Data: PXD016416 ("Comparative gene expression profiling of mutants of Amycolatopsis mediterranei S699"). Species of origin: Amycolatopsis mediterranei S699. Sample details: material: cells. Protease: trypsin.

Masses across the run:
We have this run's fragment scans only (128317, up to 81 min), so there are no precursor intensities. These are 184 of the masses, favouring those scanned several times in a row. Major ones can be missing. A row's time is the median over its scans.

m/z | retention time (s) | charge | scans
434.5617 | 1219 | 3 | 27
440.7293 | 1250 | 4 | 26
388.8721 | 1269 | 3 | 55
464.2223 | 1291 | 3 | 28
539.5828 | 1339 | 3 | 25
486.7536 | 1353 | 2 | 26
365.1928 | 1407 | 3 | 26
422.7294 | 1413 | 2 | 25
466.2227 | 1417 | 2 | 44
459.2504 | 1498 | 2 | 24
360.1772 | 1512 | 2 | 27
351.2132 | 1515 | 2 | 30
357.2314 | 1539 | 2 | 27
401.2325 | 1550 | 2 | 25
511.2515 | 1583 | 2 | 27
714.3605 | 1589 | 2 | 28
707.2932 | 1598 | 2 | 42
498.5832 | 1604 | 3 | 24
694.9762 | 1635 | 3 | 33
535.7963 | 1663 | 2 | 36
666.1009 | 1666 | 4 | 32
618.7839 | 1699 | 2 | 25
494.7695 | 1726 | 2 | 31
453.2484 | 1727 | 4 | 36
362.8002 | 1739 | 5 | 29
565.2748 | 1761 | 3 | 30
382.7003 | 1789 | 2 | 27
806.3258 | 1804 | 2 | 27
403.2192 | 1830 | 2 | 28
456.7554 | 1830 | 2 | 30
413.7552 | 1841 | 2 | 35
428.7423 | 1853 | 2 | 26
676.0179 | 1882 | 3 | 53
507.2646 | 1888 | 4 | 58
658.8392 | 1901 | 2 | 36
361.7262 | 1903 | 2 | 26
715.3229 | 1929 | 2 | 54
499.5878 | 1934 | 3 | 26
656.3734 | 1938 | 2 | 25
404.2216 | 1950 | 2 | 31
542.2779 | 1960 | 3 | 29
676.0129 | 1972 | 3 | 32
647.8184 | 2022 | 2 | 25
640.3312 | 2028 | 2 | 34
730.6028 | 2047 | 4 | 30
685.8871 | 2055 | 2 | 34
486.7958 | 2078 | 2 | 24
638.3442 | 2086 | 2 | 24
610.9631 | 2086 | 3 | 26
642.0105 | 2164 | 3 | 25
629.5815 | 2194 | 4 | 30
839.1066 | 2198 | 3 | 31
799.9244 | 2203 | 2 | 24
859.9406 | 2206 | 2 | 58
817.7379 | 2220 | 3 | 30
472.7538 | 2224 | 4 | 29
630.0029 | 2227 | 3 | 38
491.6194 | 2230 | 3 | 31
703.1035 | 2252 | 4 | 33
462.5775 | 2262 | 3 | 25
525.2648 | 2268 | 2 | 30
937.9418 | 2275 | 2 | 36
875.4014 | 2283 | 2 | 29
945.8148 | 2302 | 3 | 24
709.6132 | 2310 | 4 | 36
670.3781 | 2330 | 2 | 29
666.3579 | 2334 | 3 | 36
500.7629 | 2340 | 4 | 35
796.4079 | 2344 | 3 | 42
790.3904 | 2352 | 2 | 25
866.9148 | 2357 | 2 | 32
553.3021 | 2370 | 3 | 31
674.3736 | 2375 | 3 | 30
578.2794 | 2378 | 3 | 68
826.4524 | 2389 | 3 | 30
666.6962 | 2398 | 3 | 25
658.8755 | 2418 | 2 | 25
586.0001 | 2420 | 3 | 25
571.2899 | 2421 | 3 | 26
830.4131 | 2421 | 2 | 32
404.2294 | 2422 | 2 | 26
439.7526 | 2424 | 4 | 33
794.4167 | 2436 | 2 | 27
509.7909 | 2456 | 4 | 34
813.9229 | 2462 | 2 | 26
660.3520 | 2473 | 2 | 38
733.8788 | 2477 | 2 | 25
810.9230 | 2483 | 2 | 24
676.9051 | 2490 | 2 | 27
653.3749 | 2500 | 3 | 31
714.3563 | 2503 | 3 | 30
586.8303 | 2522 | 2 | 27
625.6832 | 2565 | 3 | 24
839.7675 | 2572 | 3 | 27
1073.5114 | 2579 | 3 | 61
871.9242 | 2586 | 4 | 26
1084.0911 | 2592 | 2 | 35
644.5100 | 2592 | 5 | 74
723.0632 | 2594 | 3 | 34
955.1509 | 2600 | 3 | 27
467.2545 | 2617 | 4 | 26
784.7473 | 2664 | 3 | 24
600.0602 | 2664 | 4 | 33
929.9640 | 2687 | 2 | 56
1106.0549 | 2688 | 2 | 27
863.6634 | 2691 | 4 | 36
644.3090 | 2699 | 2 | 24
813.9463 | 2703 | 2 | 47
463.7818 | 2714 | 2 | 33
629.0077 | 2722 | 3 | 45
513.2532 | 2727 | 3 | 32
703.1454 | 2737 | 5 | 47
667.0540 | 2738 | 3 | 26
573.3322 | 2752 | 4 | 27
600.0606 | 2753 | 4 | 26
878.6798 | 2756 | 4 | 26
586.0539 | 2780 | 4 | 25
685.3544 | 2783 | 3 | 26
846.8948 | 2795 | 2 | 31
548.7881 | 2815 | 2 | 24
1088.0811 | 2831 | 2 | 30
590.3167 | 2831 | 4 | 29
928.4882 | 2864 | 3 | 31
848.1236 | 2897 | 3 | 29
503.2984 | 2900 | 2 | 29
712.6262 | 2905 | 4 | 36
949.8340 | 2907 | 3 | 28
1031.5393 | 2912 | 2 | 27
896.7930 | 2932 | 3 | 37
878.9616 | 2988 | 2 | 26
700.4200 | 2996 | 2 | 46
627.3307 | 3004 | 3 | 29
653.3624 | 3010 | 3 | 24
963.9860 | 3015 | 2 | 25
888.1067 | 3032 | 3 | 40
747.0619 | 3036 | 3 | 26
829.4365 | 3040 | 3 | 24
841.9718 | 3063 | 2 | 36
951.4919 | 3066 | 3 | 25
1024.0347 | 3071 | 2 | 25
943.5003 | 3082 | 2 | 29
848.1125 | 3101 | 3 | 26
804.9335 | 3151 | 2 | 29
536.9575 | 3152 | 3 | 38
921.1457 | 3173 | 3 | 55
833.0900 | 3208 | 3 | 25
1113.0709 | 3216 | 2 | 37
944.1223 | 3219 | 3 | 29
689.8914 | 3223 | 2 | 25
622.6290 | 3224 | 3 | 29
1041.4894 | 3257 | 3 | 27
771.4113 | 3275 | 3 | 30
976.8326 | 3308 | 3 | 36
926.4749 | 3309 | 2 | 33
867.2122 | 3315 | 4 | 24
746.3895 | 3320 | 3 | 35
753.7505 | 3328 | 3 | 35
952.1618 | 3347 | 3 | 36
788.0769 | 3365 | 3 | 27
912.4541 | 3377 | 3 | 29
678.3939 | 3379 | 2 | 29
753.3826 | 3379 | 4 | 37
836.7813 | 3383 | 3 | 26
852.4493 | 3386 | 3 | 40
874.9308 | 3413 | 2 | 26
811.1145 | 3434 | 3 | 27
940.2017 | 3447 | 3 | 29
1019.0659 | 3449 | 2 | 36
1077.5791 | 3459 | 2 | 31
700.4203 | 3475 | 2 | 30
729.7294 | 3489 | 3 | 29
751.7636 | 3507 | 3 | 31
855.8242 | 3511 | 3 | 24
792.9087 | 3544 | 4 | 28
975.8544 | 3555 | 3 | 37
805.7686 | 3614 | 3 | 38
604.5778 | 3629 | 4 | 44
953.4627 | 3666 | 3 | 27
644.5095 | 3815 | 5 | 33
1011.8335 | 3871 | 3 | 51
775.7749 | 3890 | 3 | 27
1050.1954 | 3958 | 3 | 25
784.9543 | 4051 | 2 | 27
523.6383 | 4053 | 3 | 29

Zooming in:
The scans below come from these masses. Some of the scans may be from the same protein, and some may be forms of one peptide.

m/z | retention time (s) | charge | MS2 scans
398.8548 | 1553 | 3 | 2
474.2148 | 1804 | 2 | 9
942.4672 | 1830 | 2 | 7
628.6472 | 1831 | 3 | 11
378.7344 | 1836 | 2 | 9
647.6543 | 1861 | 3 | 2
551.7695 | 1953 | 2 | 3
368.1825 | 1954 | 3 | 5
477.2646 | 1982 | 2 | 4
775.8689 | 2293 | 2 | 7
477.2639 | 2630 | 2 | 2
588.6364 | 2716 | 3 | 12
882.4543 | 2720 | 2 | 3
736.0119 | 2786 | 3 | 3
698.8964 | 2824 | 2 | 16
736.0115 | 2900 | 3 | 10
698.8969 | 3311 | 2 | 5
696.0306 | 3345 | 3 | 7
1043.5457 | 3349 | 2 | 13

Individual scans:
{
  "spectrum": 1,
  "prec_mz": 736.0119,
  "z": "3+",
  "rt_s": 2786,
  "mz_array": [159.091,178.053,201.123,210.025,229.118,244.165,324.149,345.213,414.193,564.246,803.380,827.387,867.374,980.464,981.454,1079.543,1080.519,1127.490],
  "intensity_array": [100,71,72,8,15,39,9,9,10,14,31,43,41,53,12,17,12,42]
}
Interpretation: DLWWHELVDGQSEEHTPK
Confidence: 90%
Fragment annotation: 159.091: imm. W, 201.123: a2, 229.118: b2, 244.165: y2, 345.213: y3, 414.193: y7^2, 564.246: y10^2, 803.380: y14^2, 827.387: y7, 867.374: b6, 980.464: b7, 1079.543: b8, 1127.490: y10

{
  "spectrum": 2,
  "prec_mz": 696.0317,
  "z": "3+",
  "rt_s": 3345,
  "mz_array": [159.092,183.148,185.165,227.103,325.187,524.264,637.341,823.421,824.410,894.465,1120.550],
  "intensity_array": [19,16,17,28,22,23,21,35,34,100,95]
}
Interpretation: VLGSVGEPINPEAWIWYR
Confidence: 90%
Fragment annotation: 159.092: imm. W, 185.165: a2, 227.103: int EP, 325.187: int PIN, 524.264: y3, 637.341: y4, 823.421: y5, 894.465: y6, 1120.550: y8

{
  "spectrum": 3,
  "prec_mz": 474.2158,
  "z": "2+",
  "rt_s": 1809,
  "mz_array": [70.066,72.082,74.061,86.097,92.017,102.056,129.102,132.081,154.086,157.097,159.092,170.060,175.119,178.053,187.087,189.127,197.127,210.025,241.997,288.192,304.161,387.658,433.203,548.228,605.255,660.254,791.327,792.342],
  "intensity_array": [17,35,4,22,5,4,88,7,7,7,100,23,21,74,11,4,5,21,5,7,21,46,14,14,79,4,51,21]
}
Interpretation: GVWGDEER
Confidence: 99%
Fragment annotation: 72.082: imm. V, 102.056: imm. E, 129.102: a2, 157.097: b2, 159.092: imm. W, 175.119: y1, 304.161: y2, 387.658: y6-NH3^2, 433.203: y3, 548.228: y4, 605.255: y5, 791.327: y6

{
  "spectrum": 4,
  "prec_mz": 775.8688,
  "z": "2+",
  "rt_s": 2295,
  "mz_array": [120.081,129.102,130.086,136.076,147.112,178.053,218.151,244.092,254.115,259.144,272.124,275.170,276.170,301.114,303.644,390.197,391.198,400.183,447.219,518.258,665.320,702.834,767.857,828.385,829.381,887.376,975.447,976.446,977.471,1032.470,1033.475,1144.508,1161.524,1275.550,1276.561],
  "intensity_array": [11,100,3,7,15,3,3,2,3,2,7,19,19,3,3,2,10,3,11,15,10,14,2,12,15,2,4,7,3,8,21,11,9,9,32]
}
Interpretation: FKDQGFYFAGDGAK
Confidence: 99%
Fragment annotation: 120.081: imm. F, 129.102: y1-H2O, 130.086: y1-NH3, 136.076: imm. Y, 147.112: y1, 218.151: y2, 244.092: int DQ, 259.144: b2-NH3, 275.170: y3, 276.170: b2, 301.114: int DQG, 390.197: y4, 391.198: b3, 447.219: y5, 518.258: y6, 665.320: y7, 828.385: y8, 975.447: y9, 1032.470: y10, 1033.475: b8, 1144.508: b10-NH3, 1161.524: b10, 1275.550: y12, 1276.561: b11

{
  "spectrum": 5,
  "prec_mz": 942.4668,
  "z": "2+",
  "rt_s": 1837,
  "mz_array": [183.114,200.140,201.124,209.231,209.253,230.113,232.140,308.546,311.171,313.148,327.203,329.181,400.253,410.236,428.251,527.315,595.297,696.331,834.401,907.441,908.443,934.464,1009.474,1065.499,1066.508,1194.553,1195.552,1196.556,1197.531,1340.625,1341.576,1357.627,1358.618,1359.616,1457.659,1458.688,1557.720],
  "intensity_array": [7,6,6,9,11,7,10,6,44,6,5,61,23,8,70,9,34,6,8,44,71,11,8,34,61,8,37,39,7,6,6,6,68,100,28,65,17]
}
Interpretation: VTQVVYEGTPNTPHEGR
Confidence: 99%
Fragment annotation: 183.114: b2-H2O, 201.124: b2, 232.140: y2, 311.171: b3-H2O, 327.203: int QVV, 329.181: b3, 400.253: a4, 410.236: b4-H2O, 428.251: b4, 527.315: b5, 595.297: y5, 696.331: y6, 907.441: y8, 1065.499: y10, 1194.553: y11, 1357.627: y12

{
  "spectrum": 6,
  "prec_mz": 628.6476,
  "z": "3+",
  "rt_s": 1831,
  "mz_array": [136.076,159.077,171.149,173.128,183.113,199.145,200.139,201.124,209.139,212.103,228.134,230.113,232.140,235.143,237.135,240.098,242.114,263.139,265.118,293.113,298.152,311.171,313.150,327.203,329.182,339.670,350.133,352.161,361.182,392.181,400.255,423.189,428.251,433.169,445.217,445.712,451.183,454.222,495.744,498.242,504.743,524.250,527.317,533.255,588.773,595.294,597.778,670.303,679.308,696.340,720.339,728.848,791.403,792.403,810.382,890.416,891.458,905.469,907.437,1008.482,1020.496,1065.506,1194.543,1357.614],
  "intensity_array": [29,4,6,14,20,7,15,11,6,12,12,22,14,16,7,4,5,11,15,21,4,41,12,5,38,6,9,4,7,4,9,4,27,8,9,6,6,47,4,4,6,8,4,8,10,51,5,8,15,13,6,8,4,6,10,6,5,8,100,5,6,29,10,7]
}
Same neutral mass as scan 5, in a different charge state and at about the same time. Recurring here: that scan's b5, y2, y5, y6, y8, y10, y11 and y12.
Interpretation: VTQVVYEGTPNTPHEGR
Confidence: 99%
Fragment annotation: 136.076: imm. Y, 159.077: int GT, 171.149: int VV-CO, 173.128: a2, 183.113: b2-H2O, 199.145: int VV, 200.139: int QV-CO, 201.124: b2, 212.103: int PN, 228.134: int QV, 230.113: int TQ, 232.140: y2, 235.143: int VY-CO, 263.139: int VY, 265.118: int YE-CO, 293.113: int YE, 298.152: y5^2, 311.171: b3-H2O, 313.150: int TPN, 327.203: int QVV, 329.182: b3, 339.670: y6-H2O^2, 350.133: int YEG, 361.182: y3, 392.181: int VYE, 400.255: a4, 428.251: b4, 445.217: y8-H2O^2, 445.712: y8-NH3^2, 451.183: int YEGT, 454.222: y8^2, 495.744: y9-H2O^2, 498.242: y4, 504.743: y9^2, 524.250: y10-H2O^2, 527.317: b5, 533.255: y10^2, 588.773: y11-H2O^2, 595.294: y5, 597.778: y11^2, 670.303: y12-H2O^2, 679.308: y12^2, 696.340: y6, 720.339: y13-NH3^2, 728.848: y13^2, 810.382: y7, 890.416: y8-NH3, 907.437: y8, 1008.482: y9, 1065.506: y10, 1194.543: y11, 1357.614: y12

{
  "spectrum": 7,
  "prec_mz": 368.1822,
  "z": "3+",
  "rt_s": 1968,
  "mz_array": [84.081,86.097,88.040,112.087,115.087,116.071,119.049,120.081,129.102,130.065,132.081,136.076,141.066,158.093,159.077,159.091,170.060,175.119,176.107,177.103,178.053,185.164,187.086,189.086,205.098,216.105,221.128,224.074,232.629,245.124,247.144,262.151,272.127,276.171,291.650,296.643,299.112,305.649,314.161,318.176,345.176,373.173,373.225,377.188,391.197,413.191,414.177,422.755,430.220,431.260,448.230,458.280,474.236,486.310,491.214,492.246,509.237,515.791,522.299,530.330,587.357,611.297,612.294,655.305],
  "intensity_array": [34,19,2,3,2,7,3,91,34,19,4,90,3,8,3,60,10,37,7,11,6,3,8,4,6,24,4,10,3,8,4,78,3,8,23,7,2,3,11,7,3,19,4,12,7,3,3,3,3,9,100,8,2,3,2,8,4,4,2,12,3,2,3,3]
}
Interpretation: FKDTYWSR
Confidence: 98%
Fragment annotation: 84.081: imm. K-NH3, 88.040: imm. D, 112.087: imm. R-NH3, 120.081: imm. F, 136.076: imm. Y, 158.093: y1-NH3, 159.091: imm. W, 175.119: y1, 216.105: y3-NH3^2, 245.124: y2-NH3, 262.151: y2, 276.171: b2, 345.176: int KDT, 391.197: b3, 430.220: y3-H2O, 448.230: y3, 474.236: b4-H2O, 492.246: b4, 611.297: y4, 655.305: b5

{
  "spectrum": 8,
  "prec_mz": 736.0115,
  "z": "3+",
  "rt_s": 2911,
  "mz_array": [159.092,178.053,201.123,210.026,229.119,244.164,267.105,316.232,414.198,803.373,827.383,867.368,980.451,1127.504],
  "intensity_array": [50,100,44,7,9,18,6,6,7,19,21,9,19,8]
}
Same precursor as scan 1, but 2 min later. Shared peaks include that scan's b2, b6, b7, y2, y7, y7^2, y10 and y14^2.
Interpretation: DLWWHELVDGQSEEHTPK
Confidence: 90%
Fragment annotation: 159.092: imm. W, 201.123: a2, 229.119: b2, 244.164: y2, 267.105: int HE, 414.198: y7^2, 803.373: y14^2, 827.383: y7, 867.368: b6, 980.451: b7, 1127.504: y10

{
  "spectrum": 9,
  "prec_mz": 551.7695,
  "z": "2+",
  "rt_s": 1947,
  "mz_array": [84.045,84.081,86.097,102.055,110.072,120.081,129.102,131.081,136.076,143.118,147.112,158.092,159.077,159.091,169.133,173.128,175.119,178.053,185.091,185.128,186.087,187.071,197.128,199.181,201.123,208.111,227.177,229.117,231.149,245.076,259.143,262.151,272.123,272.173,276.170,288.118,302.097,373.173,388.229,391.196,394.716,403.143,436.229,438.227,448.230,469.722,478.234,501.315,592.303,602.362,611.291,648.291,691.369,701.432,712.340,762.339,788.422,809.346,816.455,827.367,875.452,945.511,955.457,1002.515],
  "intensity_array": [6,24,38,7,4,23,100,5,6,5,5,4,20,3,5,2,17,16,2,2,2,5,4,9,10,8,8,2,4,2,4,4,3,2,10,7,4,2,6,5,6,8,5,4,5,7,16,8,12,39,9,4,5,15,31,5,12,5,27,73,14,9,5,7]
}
The same neutral mass as scan 7, in a different charge state and at about the same time. The peaks in common include that scan's b2, b3, y1, y2, y3 and y4.
Interpretation: FKDTYWSR
Confidence: 99%
Fragment annotation: 84.081: imm. K-NH3, 120.081: imm. F, 136.076: imm. Y, 158.092: y1-NH3, 159.091: imm. W, 175.119: y1, 259.143: b2-NH3, 262.151: y2, 276.170: b2, 391.196: b3, 448.230: y3, 469.722: y7-NH3^2, 478.234: y7^2, 611.291: y4, 712.340: y5, 827.367: y6, 955.457: y7
Another precursor seems to contribute: LLSPVTSTAGR/2 at m/z 551.32, with 227.177: b2, 592.303: y6, 691.369: y7, 788.422: y8, 875.452: y9

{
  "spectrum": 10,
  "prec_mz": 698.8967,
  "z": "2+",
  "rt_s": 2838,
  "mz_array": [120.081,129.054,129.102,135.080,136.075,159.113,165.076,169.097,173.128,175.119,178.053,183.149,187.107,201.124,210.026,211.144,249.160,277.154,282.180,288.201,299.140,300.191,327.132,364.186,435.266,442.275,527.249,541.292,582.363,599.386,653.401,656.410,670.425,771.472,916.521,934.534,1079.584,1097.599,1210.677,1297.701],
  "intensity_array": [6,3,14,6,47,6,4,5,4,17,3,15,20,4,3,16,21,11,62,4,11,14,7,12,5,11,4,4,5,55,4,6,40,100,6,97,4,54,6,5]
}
Interpretation: VSLYYTAPTLIR
Confidence: 99%
Fragment annotation: 136.075: imm. Y, 159.113: a2, 169.097: b2-H2O, 173.128: int SL-CO, 175.119: y1, 187.107: b2, 201.124: int SL, 249.160: int LY-CO, 277.154: int LY, 282.180: b3-H2O, 288.201: y2, 299.140: int YY-CO, 300.191: b3, 327.132: int YY, 364.186: int SLY, 527.249: int SLYY, 582.363: y5-NH3, 599.386: y5, 653.401: y6-NH3, 670.425: y6, 771.472: y7, 916.521: y8-H2O, 934.534: y8, 1079.584: y9-H2O, 1097.599: y9, 1210.677: y10, 1297.701: y11

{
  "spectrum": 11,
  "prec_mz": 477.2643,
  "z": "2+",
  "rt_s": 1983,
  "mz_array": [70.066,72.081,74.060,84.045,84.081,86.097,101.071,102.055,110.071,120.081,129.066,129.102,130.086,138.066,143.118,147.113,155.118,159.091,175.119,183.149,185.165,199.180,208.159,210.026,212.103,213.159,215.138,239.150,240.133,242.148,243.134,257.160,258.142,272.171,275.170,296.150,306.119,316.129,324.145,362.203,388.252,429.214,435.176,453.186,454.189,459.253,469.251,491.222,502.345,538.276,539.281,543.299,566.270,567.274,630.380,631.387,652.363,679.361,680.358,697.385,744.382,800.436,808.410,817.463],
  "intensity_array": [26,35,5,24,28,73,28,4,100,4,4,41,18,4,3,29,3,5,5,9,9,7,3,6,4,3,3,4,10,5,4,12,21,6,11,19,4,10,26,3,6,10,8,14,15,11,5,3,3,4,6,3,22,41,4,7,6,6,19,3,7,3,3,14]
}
Interpretation: HWEIIQK
Confidence: 99%
Fragment annotation: 84.045: imm. E-H2O, 84.081: imm. K-NH3, 86.097: imm. L/I, 101.071: imm. Q, 102.055: imm. E, 110.071: imm. H, 129.102: y1-H2O, 130.086: y1-NH3, 147.113: y1, 159.091: imm. W, 215.138: int EI-CO, 242.148: int IQ, 243.134: int EI, 257.160: y2-H2O, 258.142: y2-NH3, 275.170: y2, 296.150: a2, 316.129: int WE, 324.145: b2, 388.252: y3, 429.214: int WEI, 435.176: b3-H2O, 453.186: b3, 538.276: a4, 566.270: b4, 630.380: y5, 679.361: b5

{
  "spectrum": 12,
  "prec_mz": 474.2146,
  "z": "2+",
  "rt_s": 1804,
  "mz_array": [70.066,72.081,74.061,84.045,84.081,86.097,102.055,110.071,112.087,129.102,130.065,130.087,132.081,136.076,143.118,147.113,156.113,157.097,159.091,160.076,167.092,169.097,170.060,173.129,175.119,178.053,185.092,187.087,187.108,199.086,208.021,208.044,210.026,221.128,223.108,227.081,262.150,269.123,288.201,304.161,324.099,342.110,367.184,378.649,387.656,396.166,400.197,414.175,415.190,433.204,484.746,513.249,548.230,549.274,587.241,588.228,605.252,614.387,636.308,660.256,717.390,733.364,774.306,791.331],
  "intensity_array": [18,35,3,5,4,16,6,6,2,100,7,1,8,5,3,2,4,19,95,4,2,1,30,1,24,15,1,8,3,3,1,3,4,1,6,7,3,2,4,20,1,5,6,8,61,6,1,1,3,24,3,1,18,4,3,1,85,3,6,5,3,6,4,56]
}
Same precursor as scan 3 and at about the same time. Shared peaks include that scan's b2, y1, y2, y3, y4, y5 and y6.
Interpretation: GVWGDEER
Confidence: 99%
Fragment annotation: 72.081: imm. V, 84.045: imm. E-H2O, 102.055: imm. E, 112.087: imm. R-NH3, 129.102: a2, 157.097: b2, 159.091: imm. W, 175.119: y1, 304.161: y2, 387.656: y6-NH3^2, 396.166: y6^2, 400.197: b4, 415.190: y3-H2O, 433.204: y3, 548.230: y4, 587.241: y5-H2O, 588.228: y5-NH3, 605.252: y5, 774.306: y6-NH3, 791.331: y6

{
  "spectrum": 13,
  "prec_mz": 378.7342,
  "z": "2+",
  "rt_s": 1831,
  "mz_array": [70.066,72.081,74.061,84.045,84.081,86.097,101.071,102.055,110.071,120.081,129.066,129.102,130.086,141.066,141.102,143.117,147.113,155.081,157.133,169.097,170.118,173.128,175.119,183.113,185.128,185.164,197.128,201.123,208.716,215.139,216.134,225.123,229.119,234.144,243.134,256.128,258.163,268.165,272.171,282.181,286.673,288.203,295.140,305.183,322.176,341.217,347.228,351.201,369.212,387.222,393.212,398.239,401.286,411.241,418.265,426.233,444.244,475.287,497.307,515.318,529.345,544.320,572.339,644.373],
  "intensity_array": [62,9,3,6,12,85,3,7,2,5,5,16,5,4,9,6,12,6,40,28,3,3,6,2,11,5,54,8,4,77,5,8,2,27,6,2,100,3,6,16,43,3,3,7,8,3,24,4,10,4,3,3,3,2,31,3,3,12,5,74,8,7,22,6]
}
Interpretation: ALPGISAK
Confidence: 95%
Fragment annotation: 70.066: imm. P, 84.081: imm. K-NH3, 86.097: imm. L/I, 129.102: y1-H2O, 130.086: y1-NH3, 147.113: y1, 157.133: a2, 185.128: b2, 201.123: y2-NH3, 268.165: int LPG, 282.181: b3, 286.673: y6^2, 305.183: y3, 418.265: y4, 426.233: int PGISA, 475.287: y5, 572.339: y6

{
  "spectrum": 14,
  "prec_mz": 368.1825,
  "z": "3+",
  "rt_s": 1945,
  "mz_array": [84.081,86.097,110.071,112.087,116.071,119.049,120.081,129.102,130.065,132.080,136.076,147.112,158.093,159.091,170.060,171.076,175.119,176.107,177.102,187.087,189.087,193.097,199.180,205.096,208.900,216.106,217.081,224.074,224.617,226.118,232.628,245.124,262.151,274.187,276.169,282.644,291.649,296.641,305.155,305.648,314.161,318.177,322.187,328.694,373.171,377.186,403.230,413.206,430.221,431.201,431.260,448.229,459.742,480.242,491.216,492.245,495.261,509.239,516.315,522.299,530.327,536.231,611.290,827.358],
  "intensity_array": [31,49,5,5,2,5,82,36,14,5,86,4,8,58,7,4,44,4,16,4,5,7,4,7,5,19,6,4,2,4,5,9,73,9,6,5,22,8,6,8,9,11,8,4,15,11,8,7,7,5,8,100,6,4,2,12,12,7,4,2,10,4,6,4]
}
The same precursor as scan 7 and at about the same time. Recurring here: scan 7's b2, b4, y1, y2, y3 and y4.
Interpretation: FKDTYWSR
Confidence: 98%
Fragment annotation: 84.081: imm. K-NH3, 112.087: imm. R-NH3, 120.081: imm. F, 136.076: imm. Y, 158.093: y1-NH3, 159.091: imm. W, 175.119: y1, 189.087: int DT-CO, 216.106: y3-NH3^2, 217.081: int DT, 224.617: y3^2, 245.124: y2-NH3, 262.151: y2, 276.169: b2, 430.221: y3-H2O, 431.201: y3-NH3, 448.229: y3, 492.245: b4, 611.290: y4, 827.358: y6

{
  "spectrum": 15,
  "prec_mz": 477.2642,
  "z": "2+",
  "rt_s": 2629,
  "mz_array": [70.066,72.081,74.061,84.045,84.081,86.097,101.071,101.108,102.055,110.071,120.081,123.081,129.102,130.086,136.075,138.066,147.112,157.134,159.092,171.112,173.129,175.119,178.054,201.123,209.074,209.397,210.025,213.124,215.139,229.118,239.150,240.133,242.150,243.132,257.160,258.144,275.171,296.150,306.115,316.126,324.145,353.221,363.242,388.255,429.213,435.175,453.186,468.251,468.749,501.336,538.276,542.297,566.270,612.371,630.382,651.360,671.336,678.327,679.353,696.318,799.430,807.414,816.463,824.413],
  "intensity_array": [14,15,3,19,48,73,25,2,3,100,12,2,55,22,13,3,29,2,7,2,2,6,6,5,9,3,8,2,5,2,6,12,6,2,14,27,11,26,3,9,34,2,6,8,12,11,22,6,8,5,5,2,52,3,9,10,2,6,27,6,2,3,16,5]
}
Same precursor as scan 11, but 11 min later. Recurring here: scan 11's b2, b3, b4, b5, y1, y2, y3 and y5.
Interpretation: HWEIIQK
Confidence: 99%
Fragment annotation: 84.045: imm. E-H2O, 84.081: imm. K-NH3, 86.097: imm. L/I, 101.071: imm. Q, 101.108: imm. K, 102.055: imm. E, 110.071: imm. H, 129.102: y1-H2O, 130.086: y1-NH3, 147.112: y1, 159.092: imm. W, 215.139: int EI-CO, 242.150: int IQ, 243.132: int EI, 257.160: y2-H2O, 258.144: y2-NH3, 275.171: y2, 296.150: a2, 316.126: int WE, 324.145: b2, 388.255: y3, 429.213: int WEI, 435.175: b3-H2O, 453.186: b3, 468.749: prec-NH3^2, 501.336: y4, 538.276: a4, 542.297: int WEII, 566.270: b4, 612.371: y5-H2O, 630.382: y5, 651.360: a5, 679.353: b5, 799.430: y6-NH3, 807.414: b6, 816.463: y6

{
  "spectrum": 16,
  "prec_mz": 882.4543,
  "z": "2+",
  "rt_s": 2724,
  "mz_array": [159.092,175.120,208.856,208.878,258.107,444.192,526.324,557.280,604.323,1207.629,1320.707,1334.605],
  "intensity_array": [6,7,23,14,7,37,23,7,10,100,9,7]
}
Interpretation: WGAEIPEKYDLSSLR
Confidence: 60%
Runners-up: something unlisted [40%]
Fragment annotation: 159.092: imm. W, 175.120: y1, 258.107: int GAE, 444.192: b4, 557.280: b5, 604.323: y10^2, 1207.629: y10, 1320.707: y11

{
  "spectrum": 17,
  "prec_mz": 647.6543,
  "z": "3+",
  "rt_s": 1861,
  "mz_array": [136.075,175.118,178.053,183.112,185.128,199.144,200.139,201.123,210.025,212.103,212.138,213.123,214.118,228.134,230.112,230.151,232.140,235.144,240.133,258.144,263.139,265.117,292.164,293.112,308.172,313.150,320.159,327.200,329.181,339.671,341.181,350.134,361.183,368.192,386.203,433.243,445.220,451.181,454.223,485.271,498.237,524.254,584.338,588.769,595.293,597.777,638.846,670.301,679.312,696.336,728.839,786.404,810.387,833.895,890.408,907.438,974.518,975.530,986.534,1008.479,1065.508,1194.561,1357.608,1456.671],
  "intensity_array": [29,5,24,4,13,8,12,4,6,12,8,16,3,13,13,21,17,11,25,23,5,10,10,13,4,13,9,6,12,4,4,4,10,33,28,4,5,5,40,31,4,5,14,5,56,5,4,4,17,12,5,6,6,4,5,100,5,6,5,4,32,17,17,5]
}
Against scan 6, the neutral mass is about 57.02 Da heavier. The peaks in common include scan 6's y8^2, y9, y10, y11, y11^2, y12, y12^2 and y13^2. Moved by the same mass: scan 6's b2 to 258.144, b3 to 386.203, b4 to 485.271, b5 to 584.338.
Interpretation: [+57.0215]-VTQVVYEGTPNTPHEGR
Confidence: 70%
Runners-up: something unlisted [30%]
Fragment annotation: 136.075: imm. Y, 175.118: y1, 199.144: int VV, 200.139: int QV-CO, 212.103: int PN, 228.134: int QV, 230.112: int TQ, 230.151: a2, 232.140: y2, 235.144: int VY-CO, 240.133: b2-H2O, 258.144: b2, 263.139: int VY, 265.117: int YE-CO, 293.112: int YE, 313.150: int TPN, 327.200: int QVV, 329.181: int TQV, 339.671: y6-H2O^2, 350.134: int YEG, 361.183: y3, 368.192: b3-H2O, 386.203: b3, 445.220: y8-H2O^2, 451.181: int YEGT, 454.223: y8^2, 485.271: b4, 498.237: y4, 524.254: y10-H2O^2, 584.338: b5, 588.769: y11-H2O^2, 595.293: y5, 597.777: y11^2, 670.301: y12-H2O^2, 679.312: y12^2, 696.336: y6, 728.839: y13^2, 810.387: y7, 833.895: y15-NH3^2, 890.408: y8-NH3, 907.438: y8, 1008.479: y9, 1065.508: y10, 1194.561: y11, 1357.608: y12, 1456.671: y13

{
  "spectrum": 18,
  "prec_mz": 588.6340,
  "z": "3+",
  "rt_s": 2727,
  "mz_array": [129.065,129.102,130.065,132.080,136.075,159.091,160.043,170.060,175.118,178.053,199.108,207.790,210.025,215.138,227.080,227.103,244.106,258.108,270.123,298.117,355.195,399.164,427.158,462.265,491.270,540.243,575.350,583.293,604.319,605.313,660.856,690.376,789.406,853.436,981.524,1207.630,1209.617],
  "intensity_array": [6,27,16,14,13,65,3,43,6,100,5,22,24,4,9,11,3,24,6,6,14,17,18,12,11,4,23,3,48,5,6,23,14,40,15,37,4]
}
Interpretation: WGAEIPEKYDLSSLR
Confidence: 90%
Fragment annotation: 129.065: int GA, 136.075: imm. Y, 159.091: imm. W, 175.118: y1, 199.108: int PE-CO, 227.103: int PE, 244.106: b2, 258.108: int GAE, 355.195: int PEK, 462.265: y4, 491.270: y8^2, 575.350: y5, 604.319: y10^2, 660.856: y11^2, 690.376: y6, 789.406: y14^2, 853.436: y7, 981.524: y8, 1207.630: y10

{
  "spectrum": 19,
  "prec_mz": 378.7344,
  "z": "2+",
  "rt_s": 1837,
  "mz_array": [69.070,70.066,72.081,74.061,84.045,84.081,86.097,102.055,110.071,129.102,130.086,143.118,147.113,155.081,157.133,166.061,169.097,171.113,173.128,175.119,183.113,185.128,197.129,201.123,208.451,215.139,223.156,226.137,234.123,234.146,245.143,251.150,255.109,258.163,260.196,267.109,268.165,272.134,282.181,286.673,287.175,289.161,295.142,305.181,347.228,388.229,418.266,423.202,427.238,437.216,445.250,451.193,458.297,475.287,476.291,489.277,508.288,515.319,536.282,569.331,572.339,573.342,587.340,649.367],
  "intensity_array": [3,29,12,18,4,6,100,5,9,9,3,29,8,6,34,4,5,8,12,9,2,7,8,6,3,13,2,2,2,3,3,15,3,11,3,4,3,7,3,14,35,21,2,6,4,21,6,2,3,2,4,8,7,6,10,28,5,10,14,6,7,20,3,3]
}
The same precursor as scan 13 and at about the same time. Shared peaks include scan 13's b2, b3, y1, y3, y4, y5, y6 and y6^2.
Interpretation: ALPGISAK
Confidence: 98%
Fragment annotation: 70.066: imm. P, 84.081: imm. K-NH3, 86.097: imm. L/I, 129.102: y1-H2O, 130.086: y1-NH3, 147.113: y1, 157.133: a2, 185.128: b2, 201.123: y2-NH3, 268.165: int LPG, 282.181: b3, 286.673: y6^2, 287.175: y3-H2O, 305.181: y3, 418.266: y4, 475.287: y5, 572.339: y6

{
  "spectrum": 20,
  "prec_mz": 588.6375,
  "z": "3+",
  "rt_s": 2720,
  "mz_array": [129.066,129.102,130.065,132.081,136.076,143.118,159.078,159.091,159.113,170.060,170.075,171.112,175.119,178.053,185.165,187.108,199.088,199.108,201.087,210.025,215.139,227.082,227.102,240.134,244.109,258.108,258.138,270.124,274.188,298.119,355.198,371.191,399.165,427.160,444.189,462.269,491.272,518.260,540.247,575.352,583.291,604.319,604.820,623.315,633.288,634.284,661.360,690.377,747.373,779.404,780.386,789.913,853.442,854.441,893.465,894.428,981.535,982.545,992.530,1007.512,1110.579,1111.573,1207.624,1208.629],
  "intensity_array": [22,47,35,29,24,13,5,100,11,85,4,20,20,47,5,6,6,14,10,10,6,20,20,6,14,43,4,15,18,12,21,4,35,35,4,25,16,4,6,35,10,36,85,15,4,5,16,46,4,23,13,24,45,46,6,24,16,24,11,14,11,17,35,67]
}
The same precursor as scan 18 and at about the same time. Recurring here: that scan's y4, y5, y6, y7, y8, y8^2, y10 and y10^2.
Interpretation: WGAEIPEKYDLSSLR
Confidence: 99%
Fragment annotation: 136.076: imm. Y, 159.091: imm. W, 175.119: y1, 244.109: b2, 258.108: int GAE, 355.198: int PEK, 371.191: int GAEI, 444.189: b4, 462.269: y4, 491.272: y8^2, 518.260: int PEKY, 575.352: y5, 604.319: y10^2, 633.288: int PEKYD, 690.377: y6, 853.442: y7, 854.441: y7 M+1, 894.428: b8-NH3, 981.535: y8, 1110.579: y9, 1207.624: y10

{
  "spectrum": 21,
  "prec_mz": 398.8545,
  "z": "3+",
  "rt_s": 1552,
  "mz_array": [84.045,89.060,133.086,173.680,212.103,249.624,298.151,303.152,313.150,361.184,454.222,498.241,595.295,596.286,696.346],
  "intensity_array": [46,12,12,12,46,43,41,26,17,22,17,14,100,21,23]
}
Against scan 6, the neutral mass is about 689.38 Da lighter. The peaks in common include that scan's y3, y4, y5, y5^2, y6 and y8^2.
Interpretation: EGTPNTPHEGR
Confidence: 99%
Fragment annotation: 84.045: imm. E-H2O, 212.103: int PN, 249.624: y4^2, 298.151: y5^2, 303.152: y8^3, 313.150: int TPN, 361.184: y3, 454.222: y8^2, 498.241: y4, 595.295: y5, 696.346: y6

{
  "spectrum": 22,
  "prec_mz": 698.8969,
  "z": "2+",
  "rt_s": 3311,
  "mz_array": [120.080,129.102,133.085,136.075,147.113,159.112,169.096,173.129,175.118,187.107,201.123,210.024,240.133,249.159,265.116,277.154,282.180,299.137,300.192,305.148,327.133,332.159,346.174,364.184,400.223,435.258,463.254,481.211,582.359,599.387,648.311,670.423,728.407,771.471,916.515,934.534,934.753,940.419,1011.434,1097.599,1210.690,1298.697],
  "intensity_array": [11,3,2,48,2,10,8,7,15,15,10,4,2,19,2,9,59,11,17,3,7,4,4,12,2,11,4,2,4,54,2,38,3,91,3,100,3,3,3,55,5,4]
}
The same precursor as scan 10, but 8 min later. Recurring here: scan 10's b3, y1, y5, y6, y7, y8, y9 and y10.
Interpretation: VSLYYTAPTLIR
Confidence: 99%
Fragment annotation: 136.075: imm. Y, 159.112: a2, 169.096: b2-H2O, 173.129: int SL-CO, 175.118: y1, 187.107: b2, 201.123: int SL, 249.159: int LY-CO, 265.116: int YT, 277.154: int LY, 282.180: b3-H2O, 299.137: int YY-CO, 300.192: b3, 327.133: int YY, 346.174: int SLY-H2O, 364.184: int SLY, 435.258: a4, 463.254: b4, 582.359: y5-NH3, 599.387: y5, 670.423: y6, 771.471: y7, 916.515: y8-H2O, 934.534: y8, 1097.599: y9, 1210.690: y10

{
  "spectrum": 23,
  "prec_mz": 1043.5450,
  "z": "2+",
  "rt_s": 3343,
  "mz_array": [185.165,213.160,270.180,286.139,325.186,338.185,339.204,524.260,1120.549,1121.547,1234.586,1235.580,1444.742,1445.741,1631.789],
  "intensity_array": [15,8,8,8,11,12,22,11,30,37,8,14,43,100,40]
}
Interpretation: VLGSVGEPINPEAWIWYR
Confidence: 90%
Fragment annotation: 185.165: a2, 213.160: b2, 270.180: b3, 286.139: int VGE, 325.186: int PIN, 338.185: y2, 339.204: b4-H2O, 524.260: y3, 1120.549: y8, 1121.547: y8 M+1, 1234.586: y9, 1444.742: y11

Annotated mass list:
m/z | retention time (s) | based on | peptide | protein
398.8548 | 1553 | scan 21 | EGTPNTPHEGR | acsA
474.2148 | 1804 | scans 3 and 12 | GVWGDEER | acsA
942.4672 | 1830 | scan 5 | VTQVVYEGTPNTPHEGR | acsA
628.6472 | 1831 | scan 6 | VTQVVYEGTPNTPHEGR | acsA
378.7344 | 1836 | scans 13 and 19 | ALPGISAK | acsA
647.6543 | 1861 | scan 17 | [+57.0215]-VTQVVYEGTPNTPHEGR (uncertain) | acsA, if the peptide is right
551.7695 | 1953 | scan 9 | FKDTYWSR | acsA
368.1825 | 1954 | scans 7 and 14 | FKDTYWSR | acsA
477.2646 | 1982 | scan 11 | HWEIIQK | acsA
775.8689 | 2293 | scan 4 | FKDQGFYFAGDGAK | acsA
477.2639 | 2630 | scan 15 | HWEIIQK | acsA
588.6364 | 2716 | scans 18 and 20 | WGAEIPEKYDLSSLR | acsA
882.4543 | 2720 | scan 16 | WGAEIPEKYDLSSLR (uncertain) | acsA, if the peptide is right
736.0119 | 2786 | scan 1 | DLWWHELVDGQSEEHTPK | acsA
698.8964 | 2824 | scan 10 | VSLYYTAPTLIR | acsA
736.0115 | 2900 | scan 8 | DLWWHELVDGQSEEHTPK | acsA
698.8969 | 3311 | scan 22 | VSLYYTAPTLIR | acsA
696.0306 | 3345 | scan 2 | VLGSVGEPINPEAWIWYR | acsA
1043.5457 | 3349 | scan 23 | VLGSVGEPINPEAWIWYR | acsA

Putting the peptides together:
- Scans 1, 2, 3, 4, 5, 6, 7, 8, 9, 10, 11, 12, 13, 14, 15, 18, 19, 20, 21, 22 and 23: 11 peptides of Acetyl-coenzyme A synthetase (acsA, A0A9R0P7A7). These scans cover residues 240-257, 332-355, 358-369, 374-406, 447-454 and 483-512 of its 660 residues. Scans 16 and 17 may belong here too.